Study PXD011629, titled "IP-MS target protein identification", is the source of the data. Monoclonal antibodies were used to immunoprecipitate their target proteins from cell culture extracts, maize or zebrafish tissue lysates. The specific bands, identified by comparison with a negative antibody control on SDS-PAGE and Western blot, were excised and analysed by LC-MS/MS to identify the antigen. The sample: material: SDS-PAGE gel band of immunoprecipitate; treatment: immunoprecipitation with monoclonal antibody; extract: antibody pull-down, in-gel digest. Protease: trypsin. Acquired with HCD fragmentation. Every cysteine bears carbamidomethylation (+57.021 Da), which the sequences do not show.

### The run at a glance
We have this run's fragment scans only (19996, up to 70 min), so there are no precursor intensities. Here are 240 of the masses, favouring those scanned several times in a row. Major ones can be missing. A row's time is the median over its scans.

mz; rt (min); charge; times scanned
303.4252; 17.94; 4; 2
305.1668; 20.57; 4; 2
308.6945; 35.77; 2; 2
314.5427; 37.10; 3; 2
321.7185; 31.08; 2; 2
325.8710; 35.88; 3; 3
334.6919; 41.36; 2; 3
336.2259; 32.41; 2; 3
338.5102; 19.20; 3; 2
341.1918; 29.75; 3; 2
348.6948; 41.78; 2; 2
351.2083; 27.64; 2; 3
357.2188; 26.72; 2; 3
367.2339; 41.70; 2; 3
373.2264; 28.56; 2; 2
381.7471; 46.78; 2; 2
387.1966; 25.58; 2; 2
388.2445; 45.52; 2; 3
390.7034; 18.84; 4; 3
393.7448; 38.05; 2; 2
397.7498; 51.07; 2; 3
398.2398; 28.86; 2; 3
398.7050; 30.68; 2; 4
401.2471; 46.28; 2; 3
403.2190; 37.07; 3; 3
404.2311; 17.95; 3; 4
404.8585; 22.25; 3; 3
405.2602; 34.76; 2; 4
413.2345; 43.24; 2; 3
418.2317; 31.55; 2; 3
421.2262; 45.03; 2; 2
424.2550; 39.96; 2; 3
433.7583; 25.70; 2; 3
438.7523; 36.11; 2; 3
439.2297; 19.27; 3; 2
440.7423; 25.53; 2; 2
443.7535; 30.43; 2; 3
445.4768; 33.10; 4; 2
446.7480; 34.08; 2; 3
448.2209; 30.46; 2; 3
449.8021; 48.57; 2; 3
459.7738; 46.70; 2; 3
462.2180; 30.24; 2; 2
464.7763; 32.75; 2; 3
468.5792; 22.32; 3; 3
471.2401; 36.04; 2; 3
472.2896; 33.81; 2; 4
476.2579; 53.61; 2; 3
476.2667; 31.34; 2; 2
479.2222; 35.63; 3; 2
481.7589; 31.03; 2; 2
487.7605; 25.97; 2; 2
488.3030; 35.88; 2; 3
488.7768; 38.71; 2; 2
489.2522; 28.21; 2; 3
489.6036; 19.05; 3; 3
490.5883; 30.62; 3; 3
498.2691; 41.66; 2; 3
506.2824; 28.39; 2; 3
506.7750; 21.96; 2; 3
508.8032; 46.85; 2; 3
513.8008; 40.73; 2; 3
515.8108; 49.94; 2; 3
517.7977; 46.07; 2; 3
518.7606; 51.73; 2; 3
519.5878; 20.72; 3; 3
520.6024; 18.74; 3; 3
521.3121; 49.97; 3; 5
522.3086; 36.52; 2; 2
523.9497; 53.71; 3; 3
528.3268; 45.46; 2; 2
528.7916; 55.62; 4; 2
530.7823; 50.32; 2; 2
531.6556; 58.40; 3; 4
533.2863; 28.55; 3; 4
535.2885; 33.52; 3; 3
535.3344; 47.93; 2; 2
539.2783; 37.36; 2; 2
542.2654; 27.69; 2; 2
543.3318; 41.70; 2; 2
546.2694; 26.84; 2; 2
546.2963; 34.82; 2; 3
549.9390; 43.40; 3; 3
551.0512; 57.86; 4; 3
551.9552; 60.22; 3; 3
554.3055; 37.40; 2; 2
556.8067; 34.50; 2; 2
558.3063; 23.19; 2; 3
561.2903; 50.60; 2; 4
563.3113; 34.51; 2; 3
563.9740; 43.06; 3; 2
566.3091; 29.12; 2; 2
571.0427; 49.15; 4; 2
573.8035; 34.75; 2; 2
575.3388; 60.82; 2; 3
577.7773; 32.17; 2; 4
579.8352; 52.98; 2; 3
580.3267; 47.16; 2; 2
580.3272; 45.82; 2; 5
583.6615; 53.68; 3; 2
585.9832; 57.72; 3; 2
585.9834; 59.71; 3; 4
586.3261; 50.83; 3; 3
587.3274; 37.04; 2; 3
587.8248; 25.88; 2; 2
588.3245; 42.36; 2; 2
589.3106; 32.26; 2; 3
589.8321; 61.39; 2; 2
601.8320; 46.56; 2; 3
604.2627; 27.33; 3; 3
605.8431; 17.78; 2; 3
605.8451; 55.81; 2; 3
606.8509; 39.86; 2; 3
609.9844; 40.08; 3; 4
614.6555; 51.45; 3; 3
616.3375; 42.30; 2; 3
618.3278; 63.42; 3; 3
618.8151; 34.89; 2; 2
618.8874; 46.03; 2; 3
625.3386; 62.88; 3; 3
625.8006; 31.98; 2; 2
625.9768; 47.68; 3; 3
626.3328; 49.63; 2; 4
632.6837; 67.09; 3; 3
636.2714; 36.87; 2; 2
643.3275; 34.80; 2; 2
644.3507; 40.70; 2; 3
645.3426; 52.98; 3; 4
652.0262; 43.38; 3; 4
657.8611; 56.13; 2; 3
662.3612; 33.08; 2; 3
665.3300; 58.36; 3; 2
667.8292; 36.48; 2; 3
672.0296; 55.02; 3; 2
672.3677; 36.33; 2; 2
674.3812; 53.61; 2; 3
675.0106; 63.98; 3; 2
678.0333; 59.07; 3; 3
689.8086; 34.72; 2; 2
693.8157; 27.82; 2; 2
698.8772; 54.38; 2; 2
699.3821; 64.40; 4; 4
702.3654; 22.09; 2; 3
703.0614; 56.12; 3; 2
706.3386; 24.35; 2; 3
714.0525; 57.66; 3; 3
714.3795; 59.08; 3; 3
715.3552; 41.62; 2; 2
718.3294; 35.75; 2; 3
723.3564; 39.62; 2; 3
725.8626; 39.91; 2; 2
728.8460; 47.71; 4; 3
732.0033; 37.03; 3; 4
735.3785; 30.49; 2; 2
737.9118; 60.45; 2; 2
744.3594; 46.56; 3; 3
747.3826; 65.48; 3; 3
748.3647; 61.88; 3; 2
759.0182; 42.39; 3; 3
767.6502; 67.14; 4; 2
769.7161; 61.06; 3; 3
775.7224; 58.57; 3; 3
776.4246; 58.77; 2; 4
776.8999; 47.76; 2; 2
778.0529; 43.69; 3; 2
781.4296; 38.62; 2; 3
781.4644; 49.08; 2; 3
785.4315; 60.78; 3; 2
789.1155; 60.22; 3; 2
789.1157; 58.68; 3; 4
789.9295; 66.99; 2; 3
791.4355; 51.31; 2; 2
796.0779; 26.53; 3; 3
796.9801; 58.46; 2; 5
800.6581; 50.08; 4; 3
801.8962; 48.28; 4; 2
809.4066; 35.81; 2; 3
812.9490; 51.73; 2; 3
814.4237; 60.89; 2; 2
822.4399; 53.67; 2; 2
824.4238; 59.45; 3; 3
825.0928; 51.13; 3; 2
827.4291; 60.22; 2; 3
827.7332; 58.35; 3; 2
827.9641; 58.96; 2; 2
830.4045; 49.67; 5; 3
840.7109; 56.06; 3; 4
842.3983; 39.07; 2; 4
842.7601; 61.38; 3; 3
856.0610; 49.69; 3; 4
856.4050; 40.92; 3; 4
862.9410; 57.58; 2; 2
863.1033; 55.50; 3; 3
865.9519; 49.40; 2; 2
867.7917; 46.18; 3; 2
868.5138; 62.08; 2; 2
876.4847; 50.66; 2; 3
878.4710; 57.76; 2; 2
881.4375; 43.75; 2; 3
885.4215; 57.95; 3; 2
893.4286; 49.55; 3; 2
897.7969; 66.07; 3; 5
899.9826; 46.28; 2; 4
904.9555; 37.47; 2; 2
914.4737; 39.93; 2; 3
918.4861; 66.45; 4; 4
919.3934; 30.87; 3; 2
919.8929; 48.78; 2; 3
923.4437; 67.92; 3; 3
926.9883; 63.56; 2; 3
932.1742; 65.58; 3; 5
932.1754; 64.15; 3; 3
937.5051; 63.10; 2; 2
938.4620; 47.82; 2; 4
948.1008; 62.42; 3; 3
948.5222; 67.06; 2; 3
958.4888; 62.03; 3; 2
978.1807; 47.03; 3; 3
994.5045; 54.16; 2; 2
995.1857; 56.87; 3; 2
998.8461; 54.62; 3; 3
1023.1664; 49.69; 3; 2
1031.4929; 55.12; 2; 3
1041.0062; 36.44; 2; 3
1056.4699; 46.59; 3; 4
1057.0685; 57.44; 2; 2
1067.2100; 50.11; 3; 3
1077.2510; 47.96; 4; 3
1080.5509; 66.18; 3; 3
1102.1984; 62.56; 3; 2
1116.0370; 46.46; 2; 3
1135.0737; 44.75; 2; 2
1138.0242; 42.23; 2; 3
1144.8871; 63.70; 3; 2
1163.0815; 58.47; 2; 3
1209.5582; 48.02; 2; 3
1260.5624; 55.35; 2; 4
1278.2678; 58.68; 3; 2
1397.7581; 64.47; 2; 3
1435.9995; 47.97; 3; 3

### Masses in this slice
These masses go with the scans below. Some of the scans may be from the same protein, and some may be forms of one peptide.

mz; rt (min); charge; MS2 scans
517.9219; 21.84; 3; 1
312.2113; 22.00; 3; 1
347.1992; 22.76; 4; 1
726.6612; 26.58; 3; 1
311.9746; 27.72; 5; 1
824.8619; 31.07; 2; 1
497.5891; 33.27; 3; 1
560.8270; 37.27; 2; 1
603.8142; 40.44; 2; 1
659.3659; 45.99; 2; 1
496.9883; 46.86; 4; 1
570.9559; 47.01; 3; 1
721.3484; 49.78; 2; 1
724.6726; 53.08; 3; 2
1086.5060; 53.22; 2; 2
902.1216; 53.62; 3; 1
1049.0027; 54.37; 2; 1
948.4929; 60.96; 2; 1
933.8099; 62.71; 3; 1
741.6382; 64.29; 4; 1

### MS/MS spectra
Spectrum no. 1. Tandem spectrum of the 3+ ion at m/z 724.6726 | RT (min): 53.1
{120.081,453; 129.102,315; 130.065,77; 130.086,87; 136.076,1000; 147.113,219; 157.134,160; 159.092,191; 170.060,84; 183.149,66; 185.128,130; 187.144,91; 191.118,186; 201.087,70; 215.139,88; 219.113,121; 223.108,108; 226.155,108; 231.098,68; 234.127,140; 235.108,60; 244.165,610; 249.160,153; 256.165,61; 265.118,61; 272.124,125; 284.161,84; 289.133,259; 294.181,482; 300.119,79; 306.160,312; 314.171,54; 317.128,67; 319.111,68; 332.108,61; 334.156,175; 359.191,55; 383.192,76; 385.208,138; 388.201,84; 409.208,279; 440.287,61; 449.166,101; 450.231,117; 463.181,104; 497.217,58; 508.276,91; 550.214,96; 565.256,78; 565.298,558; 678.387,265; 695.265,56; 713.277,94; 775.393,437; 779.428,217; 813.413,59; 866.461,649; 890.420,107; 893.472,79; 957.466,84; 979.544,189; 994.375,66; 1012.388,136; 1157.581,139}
Marked peaks:
147.113: y1 +K
294.181: y2 +F
409.208: y3 +D
508.276: y4 +V
565.298: y5 +G
678.387: y6 +I
779.428: y7 +T
866.461: y8 +S
979.544: y9 +I
219.113: b2 +FA
449.166: b4 +DD
550.214: b5 +T
713.277: b6 +Y
129.102: y1-H2O
130.086: y1-NH3
695.265: b6-H2O
1012.388: b9-H2O
191.118: a2
187.144: int(TI-CO)
215.139: int(TI)
231.098: int(TE)
265.118: int(TY)
272.124: int(GVD)
332.108: int(DDT)
359.191: int(STIG)
385.208: int(IGVD)
120.081: Imm-F
136.076: Imm-Y
Match: FADDTYTESYISTIGVDFK
Posterior probability: 99%
Source protein: Ras-related protein Rab-1B (RAB1B, Q9H0U4, Homo sapiens) (or a close relative)

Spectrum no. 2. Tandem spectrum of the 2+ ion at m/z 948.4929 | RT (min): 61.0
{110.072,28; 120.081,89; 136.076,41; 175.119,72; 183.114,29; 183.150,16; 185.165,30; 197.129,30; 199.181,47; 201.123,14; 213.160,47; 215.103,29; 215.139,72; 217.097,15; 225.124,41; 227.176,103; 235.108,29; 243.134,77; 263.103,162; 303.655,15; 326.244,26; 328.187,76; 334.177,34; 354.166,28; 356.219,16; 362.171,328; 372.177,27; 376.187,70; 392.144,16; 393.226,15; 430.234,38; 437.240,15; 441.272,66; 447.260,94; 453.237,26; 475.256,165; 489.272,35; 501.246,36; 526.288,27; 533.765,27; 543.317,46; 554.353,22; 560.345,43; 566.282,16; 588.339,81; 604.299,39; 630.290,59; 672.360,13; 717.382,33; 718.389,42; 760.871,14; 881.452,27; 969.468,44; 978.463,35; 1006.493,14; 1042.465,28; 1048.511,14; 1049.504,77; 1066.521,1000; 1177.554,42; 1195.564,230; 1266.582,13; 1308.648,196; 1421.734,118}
Marked peaks:
175.119: y1 +R
501.246: y3 +YY
630.290: y4 +E
969.468: y7 +PLE
1066.521: y8 +P
533.765: y8++
1195.564: y9 +E
1308.648: y10 +L
1421.734: y11 +L
263.103: b2 +FD
362.171: b3 +V
475.256: b4 +I
588.339: b5 +L
1048.511: y8-H2O
1049.504: y8-NH3
1177.554: y9-H2O
235.108: a2
334.177: a3
447.260: a4
560.345: a5
185.165: int(VI-CO)
199.181: int(IL-CO)
213.160: int(VI)
215.103: int(DV)
215.139: int(LE-CO)
225.124: int(LE-H2O)
227.176: int(IL)
243.134: int(LE)
326.244: int(VIL)
328.187: int(DVI)
354.166: int(LEE-H2O)
356.219: int(LLE)
372.177: int(LEE)
437.240: int(LEPP)
441.272: int(DVIL)
566.282: int(PPLEE)
120.081: Imm-F
136.076: Imm-Y
Match: FDVILLEPPLEEYYR
Posterior probability: 95%
Alternatives: FDVILIEPPLEEYYR, probability 5%
These differ only by I and L, which have the same mass.
Source protein: N(6)-adenosine-methyltransferase non-catalytic subunit METTL14 (METTL14, Q9HCE5, Homo sapiens)

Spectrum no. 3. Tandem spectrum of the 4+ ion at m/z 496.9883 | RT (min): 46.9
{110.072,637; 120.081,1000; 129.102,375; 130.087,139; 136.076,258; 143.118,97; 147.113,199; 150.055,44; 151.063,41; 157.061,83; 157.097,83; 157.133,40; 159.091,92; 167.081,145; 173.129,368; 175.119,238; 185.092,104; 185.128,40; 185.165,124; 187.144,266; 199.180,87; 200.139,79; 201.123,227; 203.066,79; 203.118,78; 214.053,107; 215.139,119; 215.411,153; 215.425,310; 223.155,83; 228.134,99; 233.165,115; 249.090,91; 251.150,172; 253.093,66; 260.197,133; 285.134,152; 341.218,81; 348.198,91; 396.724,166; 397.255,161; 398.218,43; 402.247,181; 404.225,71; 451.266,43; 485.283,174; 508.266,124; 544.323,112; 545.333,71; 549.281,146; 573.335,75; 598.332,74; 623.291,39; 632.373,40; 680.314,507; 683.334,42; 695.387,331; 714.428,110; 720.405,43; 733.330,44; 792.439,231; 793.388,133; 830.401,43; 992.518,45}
Marked peaks:
147.113: y1 +K
260.197: y2 +L
397.255: y3 +H
544.323: y4 +F
714.428: y6 +GL
992.518: y8 +DY
249.090: b2 +TM[Oxidation]
129.102: y1-H2O
130.087: y1-NH3
185.092: b2-CH4SO
398.218: int(LFH)
110.072: Imm-H
120.081: Imm-F
136.076: Imm-Y
Match: TM[Oxidation]M[Oxidation]FLAEHDYGLFHLK
Posterior probability: 90%
Source protein: Protein virilizer homolog (VIRMA, Q69YN4, Homo sapiens)

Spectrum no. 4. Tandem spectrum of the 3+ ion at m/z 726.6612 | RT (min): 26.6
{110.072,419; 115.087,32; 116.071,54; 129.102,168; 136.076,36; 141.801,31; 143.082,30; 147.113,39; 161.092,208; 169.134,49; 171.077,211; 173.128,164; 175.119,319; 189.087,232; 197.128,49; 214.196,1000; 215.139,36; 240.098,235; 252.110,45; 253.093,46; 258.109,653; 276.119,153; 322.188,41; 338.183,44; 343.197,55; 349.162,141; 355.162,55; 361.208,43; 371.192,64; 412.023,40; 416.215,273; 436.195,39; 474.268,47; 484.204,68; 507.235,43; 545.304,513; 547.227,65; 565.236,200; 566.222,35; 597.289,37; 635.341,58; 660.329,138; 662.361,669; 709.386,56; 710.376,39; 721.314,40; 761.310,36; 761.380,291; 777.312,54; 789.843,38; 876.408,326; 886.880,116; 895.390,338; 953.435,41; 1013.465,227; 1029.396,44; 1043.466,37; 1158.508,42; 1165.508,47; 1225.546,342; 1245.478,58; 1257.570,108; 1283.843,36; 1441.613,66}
Marked peaks:
175.119: y1 +R
474.268: y4 +GLE
545.304: y5 +A
660.329: y6 +D
761.380: y7 +T
876.408: y8 +D
1013.465: y9 +H
507.235: y9++
1225.546: y11 +PD
1441.613: y13 +SE
721.314: y13++
789.843: y14++ +H
895.390: y16++ +PN
189.087: b2 +TS
276.119: b3 +S
953.435: b9
1165.508: b11 +PD
886.880: y16-NH3++
171.077: b2-H2O
258.109: b3-H2O
371.192: b4-H2O
161.092: a2
252.110: int(NH)
253.093: int(DH)
349.162: int(PNH)
436.195: int(PNHS)
565.236: int(PNHSE)
566.222: int(PDHDT)
110.072: Imm-H
Match: TSSLPNHSEPDHDTDAGLER
Posterior probability: 99%
Source protein: Protein virilizer homolog (VIRMA, Q69YN4, Homo sapiens)

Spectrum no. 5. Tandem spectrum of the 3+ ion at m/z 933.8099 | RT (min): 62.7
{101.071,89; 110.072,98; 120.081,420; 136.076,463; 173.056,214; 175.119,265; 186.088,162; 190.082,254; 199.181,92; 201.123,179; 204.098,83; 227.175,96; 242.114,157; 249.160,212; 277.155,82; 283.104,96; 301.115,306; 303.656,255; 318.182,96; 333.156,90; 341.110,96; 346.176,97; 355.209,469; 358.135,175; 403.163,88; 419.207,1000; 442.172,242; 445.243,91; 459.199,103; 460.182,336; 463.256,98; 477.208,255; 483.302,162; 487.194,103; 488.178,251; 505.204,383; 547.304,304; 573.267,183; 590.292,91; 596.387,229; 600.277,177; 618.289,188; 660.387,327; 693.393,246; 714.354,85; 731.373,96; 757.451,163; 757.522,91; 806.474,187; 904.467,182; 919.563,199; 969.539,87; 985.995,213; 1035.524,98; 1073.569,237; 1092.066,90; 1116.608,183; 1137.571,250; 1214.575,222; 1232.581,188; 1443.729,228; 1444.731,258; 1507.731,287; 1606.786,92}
Marked peaks:
175.119: y1 +R
419.207: y3 +PM[Oxidation]
547.304: y4 +K
660.387: y5 +I
1137.571: y9
1507.731: y12 +NQQ
173.056: b2 +N[Deamidated]G
301.115: b3 +Q
358.135: b4 +G
505.204: b5 +F
618.289: b6 +I
731.373: b7 +L
355.209: y3-CH4SO
483.302: y4-CH4SO
596.387: y5-CH4SO
1073.569: y9-CH4SO
1443.729: y12-CH4SO
283.104: b3-H2O
341.110: b4-NH3
487.194: b5-H2O
488.178: b5-NH3
600.277: b6-H2O
477.208: a5
590.292: a6
186.088: int(GQ)
199.181: int(IL-CO)
201.123: int(SL)
227.175: int(IL)
318.182: int(GFI)
333.156: int(QGF)
463.256: int(LVYS)
101.071: Imm-Q
120.081: Imm-F
136.076: Imm-Y
1444.731: y12-CH4SO iso1
Match: N[Deamidated]GQGFILVYSLVNQQSFQDIKPM[Oxidation]R
Posterior probability: 90%
Source protein: Ras-related protein Rap-2b (RAP2B, P61225, Homo sapiens) (or a close relative)

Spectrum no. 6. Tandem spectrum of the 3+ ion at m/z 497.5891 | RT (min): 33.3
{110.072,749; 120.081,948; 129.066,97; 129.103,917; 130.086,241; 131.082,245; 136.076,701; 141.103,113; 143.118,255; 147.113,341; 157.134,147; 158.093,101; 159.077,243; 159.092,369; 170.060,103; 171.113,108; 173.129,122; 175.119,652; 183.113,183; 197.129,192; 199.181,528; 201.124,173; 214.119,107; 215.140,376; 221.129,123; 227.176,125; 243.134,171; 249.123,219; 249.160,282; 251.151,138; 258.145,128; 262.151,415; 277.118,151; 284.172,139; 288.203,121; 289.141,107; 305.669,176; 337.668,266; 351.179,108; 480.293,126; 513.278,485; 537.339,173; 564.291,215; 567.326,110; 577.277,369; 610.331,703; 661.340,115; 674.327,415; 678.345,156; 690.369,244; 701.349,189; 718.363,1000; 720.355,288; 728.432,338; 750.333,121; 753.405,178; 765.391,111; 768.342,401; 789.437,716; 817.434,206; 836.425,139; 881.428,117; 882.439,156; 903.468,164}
Marked peaks:
175.119: y1 +R
577.277: y5
289.141: y5++
674.327: y6 +P
337.668: y6++
661.340: b7
718.363: b8 +G
817.434: b9 +V
158.093: y1-NH3
513.278: y5-CH4SO
610.331: y6-CH4SO
305.669: y6-CH4SO++
249.123: b6-NH3++
690.369: a8
789.437: a9
214.119: int(GGV)
120.081: Imm-F
Match: RGGVSGFGVPPASM[Oxidation]R
Posterior probability: 90%
Source protein: Derlin-1 (DERL1, Q9BUN8, Homo sapiens)

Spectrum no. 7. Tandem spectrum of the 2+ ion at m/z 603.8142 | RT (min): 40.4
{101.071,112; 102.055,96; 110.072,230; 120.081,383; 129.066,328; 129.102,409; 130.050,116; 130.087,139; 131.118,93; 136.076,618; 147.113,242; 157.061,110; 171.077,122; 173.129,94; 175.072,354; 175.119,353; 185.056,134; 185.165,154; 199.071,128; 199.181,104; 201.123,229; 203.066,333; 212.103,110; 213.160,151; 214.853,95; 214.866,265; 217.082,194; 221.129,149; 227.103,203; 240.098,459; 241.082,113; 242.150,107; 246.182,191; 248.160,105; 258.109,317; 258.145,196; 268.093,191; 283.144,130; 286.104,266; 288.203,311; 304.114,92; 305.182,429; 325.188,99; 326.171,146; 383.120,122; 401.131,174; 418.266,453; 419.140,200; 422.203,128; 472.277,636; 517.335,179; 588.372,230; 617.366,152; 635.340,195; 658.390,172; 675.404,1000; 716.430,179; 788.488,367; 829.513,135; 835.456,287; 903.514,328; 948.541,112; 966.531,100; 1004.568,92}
Marked peaks:
147.113: y1 +K
248.160: y2 +T
305.182: y3 +G
418.266: y4 +L
517.335: y5 +V
588.372: y6 +A
675.404: y7 +S
788.488: y8 +I
903.514: y9 +D
1004.568: y10 +T
203.066: b2 +DS
304.114: b3 +T
419.140: b4 +D
129.102: y1-H2O
130.087: y1-NH3
185.056: b2-H2O
286.104: b3-H2O
401.131: b4-H2O
175.072: a2
258.145: int(SAV)
Match: DSTDISAVLGTK
Posterior probability: 99%
Source protein: Transforming acidic coiled-coil-containing protein 1 (TACC1, O75410, Homo sapiens)

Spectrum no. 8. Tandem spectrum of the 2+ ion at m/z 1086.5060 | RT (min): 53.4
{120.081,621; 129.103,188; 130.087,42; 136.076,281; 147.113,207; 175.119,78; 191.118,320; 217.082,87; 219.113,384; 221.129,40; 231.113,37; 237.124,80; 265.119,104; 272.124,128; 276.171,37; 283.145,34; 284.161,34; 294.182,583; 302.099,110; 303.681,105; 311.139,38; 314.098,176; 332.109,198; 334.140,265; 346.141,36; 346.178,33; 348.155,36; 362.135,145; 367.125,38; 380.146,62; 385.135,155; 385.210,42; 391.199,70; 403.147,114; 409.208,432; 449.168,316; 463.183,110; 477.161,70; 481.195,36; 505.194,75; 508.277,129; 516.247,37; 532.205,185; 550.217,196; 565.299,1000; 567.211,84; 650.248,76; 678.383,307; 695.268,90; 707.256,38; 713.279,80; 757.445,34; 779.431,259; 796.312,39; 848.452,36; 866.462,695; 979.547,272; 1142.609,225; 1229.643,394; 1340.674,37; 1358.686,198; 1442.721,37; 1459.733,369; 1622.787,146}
Same neutral mass as scan 1, in a different charge state and at about the same time. Recurring here: that scan's y2, y3, y4, y5, y6, y7, y8 and y9.
Marked peaks:
147.113: y1 +K
294.182: y2 +F
409.208: y3 +D
508.277: y4 +V
565.299: y5 +G
678.383: y6 +I
779.431: y7 +T
866.462: y8 +S
979.547: y9 +I
1142.609: y10 +Y
1229.643: y11 +S
1358.686: y12 +E
1459.733: y13 +T
1622.787: y14 +Y
219.113: b2 +FA
334.140: b3 +D
449.168: b4 +D
550.217: b5 +T
713.279: b6 +Y
129.103: y1-H2O
130.087: y1-NH3
276.171: y2-H2O
391.199: y3-H2O
848.452: y8-H2O
1340.674: y12-H2O
532.205: b5-H2O
695.268: b6-H2O
796.312: b7-H2O
191.118: a2
217.082: int(DT)
237.124: int(TY-CO)
265.119: int(TY)
272.124: int(GVD)
302.099: int(ADD)
314.098: int(DDT-H2O)
332.109: int(DDT)
362.135: int(DTY-H2O)
380.146: int(DTY)
385.210: int(IGVD)
403.147: int(ADDT)
481.195: int(DTYT)
120.081: Imm-F
136.076: Imm-Y
Match: FADDTYTESYISTIGVDFK
Posterior probability: 99%
Source protein: Ras-related protein Rab-1B (RAB1B, Q9H0U4, Homo sapiens) (or a close relative)

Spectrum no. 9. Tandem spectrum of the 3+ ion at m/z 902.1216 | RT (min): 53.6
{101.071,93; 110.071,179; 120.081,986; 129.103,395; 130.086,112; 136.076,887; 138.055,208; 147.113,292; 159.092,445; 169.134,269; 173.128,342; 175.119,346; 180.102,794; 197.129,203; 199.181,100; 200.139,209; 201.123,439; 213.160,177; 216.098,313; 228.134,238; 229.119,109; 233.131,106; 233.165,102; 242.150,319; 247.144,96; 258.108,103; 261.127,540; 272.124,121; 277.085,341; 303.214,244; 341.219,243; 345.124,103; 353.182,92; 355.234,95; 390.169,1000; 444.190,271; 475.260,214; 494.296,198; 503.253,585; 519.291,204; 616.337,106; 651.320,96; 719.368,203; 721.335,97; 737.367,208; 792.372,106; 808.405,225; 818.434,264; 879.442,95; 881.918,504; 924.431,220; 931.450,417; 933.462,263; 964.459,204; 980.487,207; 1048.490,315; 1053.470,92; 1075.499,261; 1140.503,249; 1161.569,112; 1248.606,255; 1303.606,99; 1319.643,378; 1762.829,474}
Marked peaks:
147.113: y1 +K
303.214: y2 +R
519.291: y4 +TD
719.368: y6 +AE
818.434: y7 +V
933.462: y8 +D
1048.490: y9 +D
1161.569: y10 +L
1248.606: y11 +S
1319.643: y12 +A
1762.829: y16
881.918: y16++
931.450: y17++ +V
261.127: b2 +IM[Oxidation]
390.169: b3 +E
503.253: b4 +L
616.337: b5 +L
129.103: y1-H2O
130.086: y1-NH3
651.320: y12-H2O++
197.129: b2-CH4SO
233.131: a2
475.260: a4
341.219: int(LQV)
345.124: int(PSC)
355.234: int(LLQ)
444.190: int(VPSC)
101.071: Imm-Q
Match: IM[Oxidation]ELLQVVPSCVASLDDVAETDRK
Posterior probability: 99%
Source protein: Ankyrin repeat domain-containing protein 27 (ANKRD27, Q96NW4, Homo sapiens)

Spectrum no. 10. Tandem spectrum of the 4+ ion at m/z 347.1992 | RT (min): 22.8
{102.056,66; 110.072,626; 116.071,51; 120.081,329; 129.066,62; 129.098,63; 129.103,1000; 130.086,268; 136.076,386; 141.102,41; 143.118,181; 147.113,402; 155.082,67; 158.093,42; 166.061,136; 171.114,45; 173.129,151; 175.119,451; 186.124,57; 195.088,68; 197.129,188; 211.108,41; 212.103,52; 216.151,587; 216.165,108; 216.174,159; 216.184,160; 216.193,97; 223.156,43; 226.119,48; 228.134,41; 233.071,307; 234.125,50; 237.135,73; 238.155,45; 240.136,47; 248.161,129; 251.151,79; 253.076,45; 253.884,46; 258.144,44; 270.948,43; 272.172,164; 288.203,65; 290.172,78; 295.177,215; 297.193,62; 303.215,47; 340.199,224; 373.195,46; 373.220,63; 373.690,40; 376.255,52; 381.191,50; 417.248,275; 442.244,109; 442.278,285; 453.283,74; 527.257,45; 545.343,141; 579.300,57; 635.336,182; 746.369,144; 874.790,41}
Marked peaks:
147.113: y1 +K
248.161: y2 +T
376.255: y3 +K
635.336: y6 +SGD
186.124: b2 +KG
340.199: b4 +PG
453.283: b5 +L
129.103: y1-H2O
130.086: y1-NH3
116.071: y2-NH3++
746.369: y7-NH3
373.195: y7-H2O++
373.690: y7-NH3++
Match: KGPGLAVQSGDKTK
Posterior probability: 99%
Source protein: RNA-binding protein 14 (RBM14, Q96PK6, Homo sapiens)

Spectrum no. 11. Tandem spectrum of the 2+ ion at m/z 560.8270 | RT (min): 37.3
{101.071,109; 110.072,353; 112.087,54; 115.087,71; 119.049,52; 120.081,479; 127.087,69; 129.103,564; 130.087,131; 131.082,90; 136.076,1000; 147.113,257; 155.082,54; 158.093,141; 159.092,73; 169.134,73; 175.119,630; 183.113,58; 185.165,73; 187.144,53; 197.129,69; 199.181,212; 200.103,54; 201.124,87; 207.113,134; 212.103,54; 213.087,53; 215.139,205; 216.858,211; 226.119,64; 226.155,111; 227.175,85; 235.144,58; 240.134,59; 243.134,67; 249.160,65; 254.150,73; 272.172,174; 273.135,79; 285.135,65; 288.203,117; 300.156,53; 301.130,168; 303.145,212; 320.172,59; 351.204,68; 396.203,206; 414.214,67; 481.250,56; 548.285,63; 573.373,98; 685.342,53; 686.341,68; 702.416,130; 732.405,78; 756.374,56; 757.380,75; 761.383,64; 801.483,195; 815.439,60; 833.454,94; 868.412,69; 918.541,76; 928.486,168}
Marked peaks:
175.119: y1 +R
288.203: y2 +L
573.373: y5 +ALT
702.416: y6 +E
801.483: y7 +V
320.172: b2 +YR
548.285: b4 +VE
732.405: b6 +AL
833.454: b7 +T
158.093: y1-NH3
303.145: b2-NH3
815.439: b7-H2O
300.156: int(VEA)
112.087: Imm-R-NH3
136.076: Imm-Y
Match: YRVEALTLR
Posterior probability: 99%
Source protein: GPI-anchor transamidase component GPAA1 (GPAA1, O43292, Homo sapiens)

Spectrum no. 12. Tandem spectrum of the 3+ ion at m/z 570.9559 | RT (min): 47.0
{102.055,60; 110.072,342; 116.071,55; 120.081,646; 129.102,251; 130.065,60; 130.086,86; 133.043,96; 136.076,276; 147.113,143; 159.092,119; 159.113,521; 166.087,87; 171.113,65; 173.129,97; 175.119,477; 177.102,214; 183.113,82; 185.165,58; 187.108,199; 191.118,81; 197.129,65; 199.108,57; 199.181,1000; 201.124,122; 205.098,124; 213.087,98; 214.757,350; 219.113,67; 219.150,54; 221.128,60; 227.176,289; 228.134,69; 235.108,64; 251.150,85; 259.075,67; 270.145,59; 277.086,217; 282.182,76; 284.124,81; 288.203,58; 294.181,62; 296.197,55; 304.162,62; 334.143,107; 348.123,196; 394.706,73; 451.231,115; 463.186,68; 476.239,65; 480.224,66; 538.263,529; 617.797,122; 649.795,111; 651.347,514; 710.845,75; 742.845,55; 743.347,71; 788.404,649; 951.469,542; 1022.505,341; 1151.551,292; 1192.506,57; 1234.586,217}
Marked peaks:
175.119: y1 +R
304.162: y2 +E
451.231: y3 +F
538.263: y4 +S
651.347: y5 +L
788.404: y6 +H
394.706: y6++
951.469: y7 +Y
476.239: y7++
1022.505: y8 +A
1151.551: y9 +E
649.795: y10++ +M[Oxidation]
742.845: y12++ +SV
227.176: b2 +IL
1234.586: y10-CH4SO
617.797: y10-CH4SO++
710.845: y12-CH4SO++
296.197: b3-H2O
199.181: a2
159.113: int(SV-CO)
173.129: int(LS-CO)
183.113: int(LS-H2O)
187.108: int(SV)
201.124: int(LS)
235.108: int(AY)
251.150: int(HL)
259.075: int(M[Oxidation]E-H2O)
277.086: int(M[Oxidation]E)
334.143: int(SVM[Oxidation])
348.123: int(M[Oxidation]EA)
463.186: int(SVM[Oxidation]E)
102.055: Imm-E
110.072: Imm-H
120.081: Imm-F
136.076: Imm-Y
743.347: y12++ iso1
Match: ILSVM[Oxidation]EAYHLSFER
Posterior probability: 99%
Source protein: Ankyrin repeat domain-containing protein 27 (ANKRD27, Q96NW4, Homo sapiens)

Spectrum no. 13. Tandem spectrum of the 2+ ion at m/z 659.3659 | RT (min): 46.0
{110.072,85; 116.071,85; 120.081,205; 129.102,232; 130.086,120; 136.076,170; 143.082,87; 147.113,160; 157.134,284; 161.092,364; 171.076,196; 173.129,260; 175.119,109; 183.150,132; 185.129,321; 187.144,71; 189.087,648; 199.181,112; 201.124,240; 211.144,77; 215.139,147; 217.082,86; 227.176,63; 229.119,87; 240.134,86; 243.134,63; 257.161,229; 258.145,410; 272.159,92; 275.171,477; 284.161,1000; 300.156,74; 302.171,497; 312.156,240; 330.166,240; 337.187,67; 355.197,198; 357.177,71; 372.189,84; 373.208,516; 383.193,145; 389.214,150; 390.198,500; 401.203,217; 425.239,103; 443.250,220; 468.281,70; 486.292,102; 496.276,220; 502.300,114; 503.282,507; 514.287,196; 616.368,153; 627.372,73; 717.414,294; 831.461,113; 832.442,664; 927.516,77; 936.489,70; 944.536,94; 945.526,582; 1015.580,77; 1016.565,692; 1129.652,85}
Marked peaks:
147.113: y1 +K
503.282: y5
717.414: y7 +LT
832.442: y8 +D
945.526: y9 +L
1016.565: y10 +A
1129.652: y11 +L
189.087: b2 +ST
302.171: b3 +L
373.208: b4 +A
486.292: b5 +L
129.102: y1-H2O
130.086: y1-NH3
927.516: y9-H2O
171.076: b2-H2O
284.161: b3-H2O
355.197: b4-H2O
468.281: b5-H2O
161.092: a2
157.134: int(LA-CO)
185.129: int(LA)
187.144: int(TL-CO)
201.124: int(LD-CO)
215.139: int(TL)
229.119: int(LD)
300.156: int(ALD)
312.156: int(DLT-H2O)
330.166: int(DLT)
357.177: int(AGLD)
401.203: int(DLTA)
443.250: int(LDLT)
Match: STLALDLTAGLDK
Posterior probability: 75%

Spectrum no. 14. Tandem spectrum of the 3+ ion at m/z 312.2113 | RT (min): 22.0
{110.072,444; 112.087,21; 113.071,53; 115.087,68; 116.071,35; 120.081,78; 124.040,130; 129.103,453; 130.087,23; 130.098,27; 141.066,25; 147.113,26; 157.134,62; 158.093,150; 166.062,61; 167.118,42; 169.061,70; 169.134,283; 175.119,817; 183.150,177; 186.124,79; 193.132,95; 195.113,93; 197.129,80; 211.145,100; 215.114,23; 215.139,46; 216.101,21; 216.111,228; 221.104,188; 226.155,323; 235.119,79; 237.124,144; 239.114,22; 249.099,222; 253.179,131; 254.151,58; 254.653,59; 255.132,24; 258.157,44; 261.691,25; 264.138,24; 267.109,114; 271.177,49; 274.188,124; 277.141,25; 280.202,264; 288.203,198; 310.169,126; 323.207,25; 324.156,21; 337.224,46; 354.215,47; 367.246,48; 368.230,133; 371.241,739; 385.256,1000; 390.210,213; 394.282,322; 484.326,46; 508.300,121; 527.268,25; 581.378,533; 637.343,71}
Marked peaks:
175.119: y1 +R
288.203: y2 +L
385.256: y3 +P
193.132: y3++
484.326: y4 +V
581.378: y5 +P
226.155: b2 +KP
158.093: y1-NH3
271.177: y2-NH3
367.246: y3-H2O
368.230: y3-NH3
337.224: b3-NH3
323.207: int(PKP)
112.087: Imm-R-NH3
Match: KPKPVPLR
Posterior probability: 99%
Source protein: Transforming acidic coiled-coil-containing protein 1 (TACC1, O75410, Homo sapiens)

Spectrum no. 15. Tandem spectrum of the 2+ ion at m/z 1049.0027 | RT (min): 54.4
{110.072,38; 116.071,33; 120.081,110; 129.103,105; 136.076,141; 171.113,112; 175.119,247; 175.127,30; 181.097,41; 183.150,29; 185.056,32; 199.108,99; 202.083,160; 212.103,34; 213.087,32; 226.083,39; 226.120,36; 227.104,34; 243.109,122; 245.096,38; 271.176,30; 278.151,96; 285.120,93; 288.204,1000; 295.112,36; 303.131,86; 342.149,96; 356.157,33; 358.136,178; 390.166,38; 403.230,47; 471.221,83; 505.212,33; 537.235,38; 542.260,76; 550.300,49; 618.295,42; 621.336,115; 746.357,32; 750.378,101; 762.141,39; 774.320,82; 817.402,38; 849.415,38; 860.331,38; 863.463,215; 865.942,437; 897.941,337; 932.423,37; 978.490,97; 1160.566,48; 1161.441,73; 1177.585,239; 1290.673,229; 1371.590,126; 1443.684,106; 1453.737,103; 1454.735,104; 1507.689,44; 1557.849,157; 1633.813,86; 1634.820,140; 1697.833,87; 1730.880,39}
Marked peaks:
175.119: y1 +R
288.204: y2 +I
403.230: y3 +D
550.300: y4 +F
621.336: y5 +A
750.378: y6 +E
863.463: y7 +I
978.490: y8 +D
1177.585: y10 +QA
1290.673: y11 +L
1453.737: y12 +Y
1697.833: y14 +PM[Oxidation]
849.415: y14++
897.941: y15++ +P
202.083: b2 +SN
303.131: b3 +T
271.176: y2-NH3
1160.566: y10-NH3
1730.880: y15-CH4SO
865.942: y15-CH4SO++
185.056: b2-NH3
285.120: b3-H2O
171.113: int(TP-CO)
181.097: int(TP-H2O)
199.108: int(TP)
245.096: int(PM[Oxidation])
342.149: int(PPM[Oxidation])
505.212: int(PPM[Oxidation]Y)
618.295: int(PPM[Oxidation]YL)
746.357: int(PPM[Oxidation]YLQ)
120.081: Imm-F
136.076: Imm-Y
1454.735: y12 iso1
Match: SNTPPM[Oxidation]YLQADIEAFDIR
Posterior probability: 99%
Source protein: N(6)-adenosine-methyltransferase non-catalytic subunit METTL14 (METTL14, Q9HCE5, Homo sapiens)

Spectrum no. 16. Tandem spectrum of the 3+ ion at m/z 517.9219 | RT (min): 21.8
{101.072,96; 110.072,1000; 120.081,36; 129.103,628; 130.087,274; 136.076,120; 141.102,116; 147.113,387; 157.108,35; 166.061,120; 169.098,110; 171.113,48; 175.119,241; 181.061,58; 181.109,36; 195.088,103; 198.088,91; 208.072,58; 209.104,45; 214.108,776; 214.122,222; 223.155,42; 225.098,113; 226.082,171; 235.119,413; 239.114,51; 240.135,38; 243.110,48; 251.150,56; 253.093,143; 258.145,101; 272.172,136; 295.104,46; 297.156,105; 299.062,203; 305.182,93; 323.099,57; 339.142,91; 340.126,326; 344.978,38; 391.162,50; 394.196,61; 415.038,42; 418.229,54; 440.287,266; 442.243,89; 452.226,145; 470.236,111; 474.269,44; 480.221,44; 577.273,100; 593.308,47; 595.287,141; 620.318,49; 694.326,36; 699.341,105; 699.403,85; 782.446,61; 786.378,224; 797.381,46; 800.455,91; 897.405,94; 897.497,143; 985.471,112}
Marked peaks:
147.113: y1 +K
418.229: y4 +AAE
699.341: y7 +GSH
786.378: y8 +S
985.471: y10 +AQ
243.110: b2 +QN
470.236: b4 +NL
129.103: y1-H2O
130.087: y1-NH3
258.145: y2-H2O
897.405: y9-NH3
225.098: b2-H2O
226.082: b2-NH3
339.142: b3-H2O
340.126: b3-NH3
452.226: b4-H2O
620.318: b6-H2O
694.326: b14-H2O++
101.072: a1
442.243: a4
297.156: int(PAQ)
110.072: Imm-H
Match: QNNLPAQSGSHAAEK
Posterior probability: 99%
Source protein: Ankyrin repeat domain-containing protein 27 (ANKRD27, Q96NW4, Homo sapiens)

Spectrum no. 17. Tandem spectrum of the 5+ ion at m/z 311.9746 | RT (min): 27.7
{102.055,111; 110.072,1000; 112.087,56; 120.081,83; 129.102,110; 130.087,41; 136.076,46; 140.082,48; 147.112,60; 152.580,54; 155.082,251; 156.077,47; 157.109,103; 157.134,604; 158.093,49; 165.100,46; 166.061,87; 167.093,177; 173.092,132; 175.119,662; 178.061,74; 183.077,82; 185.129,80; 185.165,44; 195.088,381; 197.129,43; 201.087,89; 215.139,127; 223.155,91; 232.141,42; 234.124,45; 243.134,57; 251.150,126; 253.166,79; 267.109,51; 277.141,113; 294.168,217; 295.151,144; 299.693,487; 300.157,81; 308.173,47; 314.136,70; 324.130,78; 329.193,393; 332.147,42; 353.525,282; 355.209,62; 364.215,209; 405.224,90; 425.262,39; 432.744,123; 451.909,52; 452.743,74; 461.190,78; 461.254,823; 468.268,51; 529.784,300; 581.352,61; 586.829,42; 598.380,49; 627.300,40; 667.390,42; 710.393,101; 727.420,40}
Marked peaks:
175.119: y1 +R
232.141: y2 +G
329.193: y3 +P
165.100: y3++
598.380: y5 +LR
299.693: y5++
727.420: y6 +E
364.215: y6++
432.744: y7++ +H
461.254: y8++ +G
529.784: y9++ +H
353.525: y9+++
185.129: b2 +AI
157.109: y1-H2O
158.093: y1-NH3
468.268: y4-NH3
581.352: y5-NH3
710.393: y6-NH3
355.209: y6-H2O++
452.743: y8-NH3++
157.134: a2
155.082: int(PG)
167.093: int(HG-CO)
173.092: int(EA-CO)
183.077: int(EA-H2O)
195.088: int(HG)
201.087: int(EA)
215.139: int(IE-CO)
223.155: int(LH-CO)
243.134: int(IE)
251.150: int(LH)
267.109: int(HE)
308.173: int(LHG)
324.130: int(GHE)
332.147: int(HGH)
461.190: int(HGHE)
102.055: Imm-E
110.072: Imm-H
112.087: Imm-R-NH3
Match: AIEALHGHELRPGR
Posterior probability: 99%
Source protein: RNA-binding protein 14 (RBM14, Q96PK6, Homo sapiens)

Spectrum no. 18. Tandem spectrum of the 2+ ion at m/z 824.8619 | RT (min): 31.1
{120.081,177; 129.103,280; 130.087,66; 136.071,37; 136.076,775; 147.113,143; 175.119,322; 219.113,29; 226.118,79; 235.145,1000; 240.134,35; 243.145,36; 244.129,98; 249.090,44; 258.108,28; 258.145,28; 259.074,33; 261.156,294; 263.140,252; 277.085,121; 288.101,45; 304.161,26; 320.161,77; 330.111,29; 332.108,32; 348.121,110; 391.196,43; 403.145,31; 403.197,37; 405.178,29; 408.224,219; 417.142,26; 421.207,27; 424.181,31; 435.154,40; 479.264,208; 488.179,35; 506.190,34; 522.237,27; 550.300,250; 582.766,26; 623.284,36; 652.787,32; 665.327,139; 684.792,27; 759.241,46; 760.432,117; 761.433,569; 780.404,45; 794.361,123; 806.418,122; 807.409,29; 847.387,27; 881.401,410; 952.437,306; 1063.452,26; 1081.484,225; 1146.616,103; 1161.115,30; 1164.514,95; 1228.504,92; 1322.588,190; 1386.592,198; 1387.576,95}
Marked peaks:
147.113: y1 +K
261.156: y2 +N
408.224: y3 +F
479.264: y4 +A
550.300: y5 +A
665.327: y6 +D
881.401: y8 +SE
952.437: y9 +A
1081.484: y10 +E
1386.592: y13 +GTM[Oxidation]
263.140: b2 +YV
320.161: b3 +G
421.207: b4 +T
129.103: y1-H2O
130.087: y1-NH3
243.145: y2-H2O
244.129: y2-NH3
391.196: y3-NH3
1164.514: y11-CH4SO
1322.588: y13-CH4SO
684.792: y13-H2O++
403.197: b4-H2O
235.145: a2
219.113: int(AF)
240.134: int(VGT-H2O)
249.090: int(TM[Oxidation])
258.108: int(DAA)
258.145: int(VGT)
259.074: int(M[Oxidation]E-H2O)
277.085: int(M[Oxidation]E)
330.111: int(M[Oxidation]EA-H2O)
332.108: int(SED)
348.121: int(M[Oxidation]EA)
403.145: int(ASED)
405.178: int(VGTM[Oxidation])
435.154: int(GTM[Oxidation]E)
120.081: Imm-F
136.076: Imm-Y
Match: YVGTM[Oxidation]EASEDAAFNK
Posterior probability: 99%
Source protein: Ankyrin repeat domain-containing protein 27 (ANKRD27, Q96NW4, Homo sapiens)

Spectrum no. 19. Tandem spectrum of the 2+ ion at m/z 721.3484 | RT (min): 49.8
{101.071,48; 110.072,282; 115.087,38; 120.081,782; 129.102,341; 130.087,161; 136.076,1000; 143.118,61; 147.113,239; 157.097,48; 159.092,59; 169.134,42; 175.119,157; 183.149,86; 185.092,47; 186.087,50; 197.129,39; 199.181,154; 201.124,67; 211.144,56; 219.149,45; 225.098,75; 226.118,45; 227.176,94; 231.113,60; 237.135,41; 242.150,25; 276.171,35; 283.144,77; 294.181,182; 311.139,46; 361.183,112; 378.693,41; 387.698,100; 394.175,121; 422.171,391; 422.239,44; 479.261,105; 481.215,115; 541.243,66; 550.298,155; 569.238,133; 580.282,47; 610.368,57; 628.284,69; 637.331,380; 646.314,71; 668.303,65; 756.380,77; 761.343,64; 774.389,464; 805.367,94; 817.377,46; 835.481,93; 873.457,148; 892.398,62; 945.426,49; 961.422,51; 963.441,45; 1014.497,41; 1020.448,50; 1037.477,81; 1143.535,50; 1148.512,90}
Marked peaks:
147.113: y1 +K
294.181: y2 +F
422.239: y3 +Q
479.261: y4 +G
550.298: y5 +A
637.331: y6 +S
774.389: y7 +H
387.698: y7++
873.457: y8 +V
422.171: b3 +[Gln->pyro-Glu]-QFY
569.238: b4 +F
668.303: b5 +V
805.367: b6 +H
892.398: b7 +S
963.441: b8 +A
1020.448: b9 +G
1148.512: b10 +Q
129.102: y1-H2O
130.087: y1-NH3
276.171: y2-H2O
756.380: y7-H2O
378.693: y7-H2O++
945.426: b8-H2O
231.113: a2
394.175: a3
541.243: a4
186.087: int(GQ)
225.098: int(HS)
237.135: int(VH)
283.144: int(FY-CO)
311.139: int(FY)
101.071: Imm-Q
110.072: Imm-H
120.081: Imm-F
136.076: Imm-Y
Match: [Gln->pyro-Glu]-QFYFVHSAGQFK
Posterior probability: 99%
Source protein: Ankyrin repeat domain-containing protein 27 (ANKRD27, Q96NW4, Homo sapiens)

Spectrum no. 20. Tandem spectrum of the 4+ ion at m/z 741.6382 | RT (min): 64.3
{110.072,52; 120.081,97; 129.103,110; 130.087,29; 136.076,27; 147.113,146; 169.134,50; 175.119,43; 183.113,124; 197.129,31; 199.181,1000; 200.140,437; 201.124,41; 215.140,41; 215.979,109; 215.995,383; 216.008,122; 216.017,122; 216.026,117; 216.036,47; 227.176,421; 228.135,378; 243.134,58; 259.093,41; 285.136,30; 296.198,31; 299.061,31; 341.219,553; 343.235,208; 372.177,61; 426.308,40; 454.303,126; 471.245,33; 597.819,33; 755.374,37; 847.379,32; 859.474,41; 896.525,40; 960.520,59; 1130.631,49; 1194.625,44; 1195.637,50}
Marked peaks:
147.113: y1 +K
343.235: y3 +PV
859.474: y7
960.520: y8 +T
1194.625: y10 +PH
597.819: y10++
227.176: b2 +LI
341.219: b3 +N
454.303: b4 +L
129.103: y1-H2O
130.087: y1-NH3
896.525: y8-CH4SO
1130.631: y10-CH4SO
199.181: a2
426.308: a4
169.134: int(PV-CO)
197.129: int(PV)
200.140: int(IN-CO)
215.140: int(LE-CO)
228.135: int(IN)
243.134: int(LE)
259.093: int(EE)
285.136: int(FH)
372.177: int(LEE)
471.245: int(LEEV)
110.072: Imm-H
120.081: Imm-F
1195.637: y10 iso1
Match: LINLLEEVFHLM[Oxidation]ETAPHTM[Oxidation]IQQPVK
Posterior probability: 90%
Source protein: Protein virilizer homolog (VIRMA, Q69YN4, Homo sapiens)

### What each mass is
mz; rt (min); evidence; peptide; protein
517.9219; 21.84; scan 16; QNNLPAQSGSHAAEK; ANKRD27
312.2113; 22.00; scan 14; KPKPVPLR; TACC1
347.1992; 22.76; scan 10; KGPGLAVQSGDKTK; RBM14
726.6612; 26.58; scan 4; TSSLPNHSEPDHDTDAGLER; VIRMA
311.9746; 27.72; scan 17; AIEALHGHELRPGR; RBM14
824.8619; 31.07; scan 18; YVGTM[Oxidation]EASEDAAFNK; ANKRD27
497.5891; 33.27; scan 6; RGGVSGFGVPPASM[Oxidation]R; DERL1
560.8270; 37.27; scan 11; YRVEALTLR; GPAA1
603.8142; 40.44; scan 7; DSTDISAVLGTK; TACC1
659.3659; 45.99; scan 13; STLALDLTAGLDK (uncertain); -
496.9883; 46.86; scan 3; TM[Oxidation]M[Oxidation]FLAEHDYGLFHLK; VIRMA
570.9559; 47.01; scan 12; ILSVM[Oxidation]EAYHLSFER; ANKRD27
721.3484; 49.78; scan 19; [Gln->pyro-Glu]-QFYFVHSAGQFK; ANKRD27
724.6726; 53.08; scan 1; FADDTYTESYISTIGVDFK; RAB1B (or a close relative)
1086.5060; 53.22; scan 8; FADDTYTESYISTIGVDFK; RAB1B (or a close relative)
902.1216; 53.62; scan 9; IM[Oxidation]ELLQVVPSCVASLDDVAETDRK; ANKRD27
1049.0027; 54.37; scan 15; SNTPPM[Oxidation]YLQADIEAFDIR; METTL14
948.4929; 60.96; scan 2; FDVILLEPPLEEYYR; METTL14
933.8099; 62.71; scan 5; N[Deamidated]GQGFILVYSLVNQQSFQDIKPM[Oxidation]R; RAP2B (or a close relative)
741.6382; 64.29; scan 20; LINLLEEVFHLM[Oxidation]ETAPHTM[Oxidation]IQQPVK; VIRMA

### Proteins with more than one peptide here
- Scans 2 and 15: 2 peptides of N(6)-adenosine-methyltransferase non-catalytic subunit METTL14 (METTL14, Q9HCE5, Homo sapiens). These scans cover residues 163-180 and 186-200 of its 456 residues.
- Scans 3, 4 and 20: 3 peptides of Protein virilizer homolog (VIRMA, Q69YN4, Homo sapiens). These scans cover residues 577-596, 627-651 and 1350-1365 of its 1812 residues.
- Scans 7 and 14: 2 peptides of Transforming acidic coiled-coil-containing protein 1 (TACC1, O75410, Homo sapiens). These scans cover residues 158-169 and 232-239 of its 805 residues.
- Scans 9, 12, 16, 18 and 19: 5 peptides of Ankyrin repeat domain-containing protein 27 (ANKRD27, Q96NW4, Homo sapiens). These scans cover residues 227-241, 610-623, 889-912, 938-949 and 983-997 of its 1050 residues.
- Scans 10 and 17: 2 peptides of RNA-binding protein 14 (RBM14, Q96PK6, Homo sapiens). These scans cover residues 51-64 and 153-166 of its 669 residues.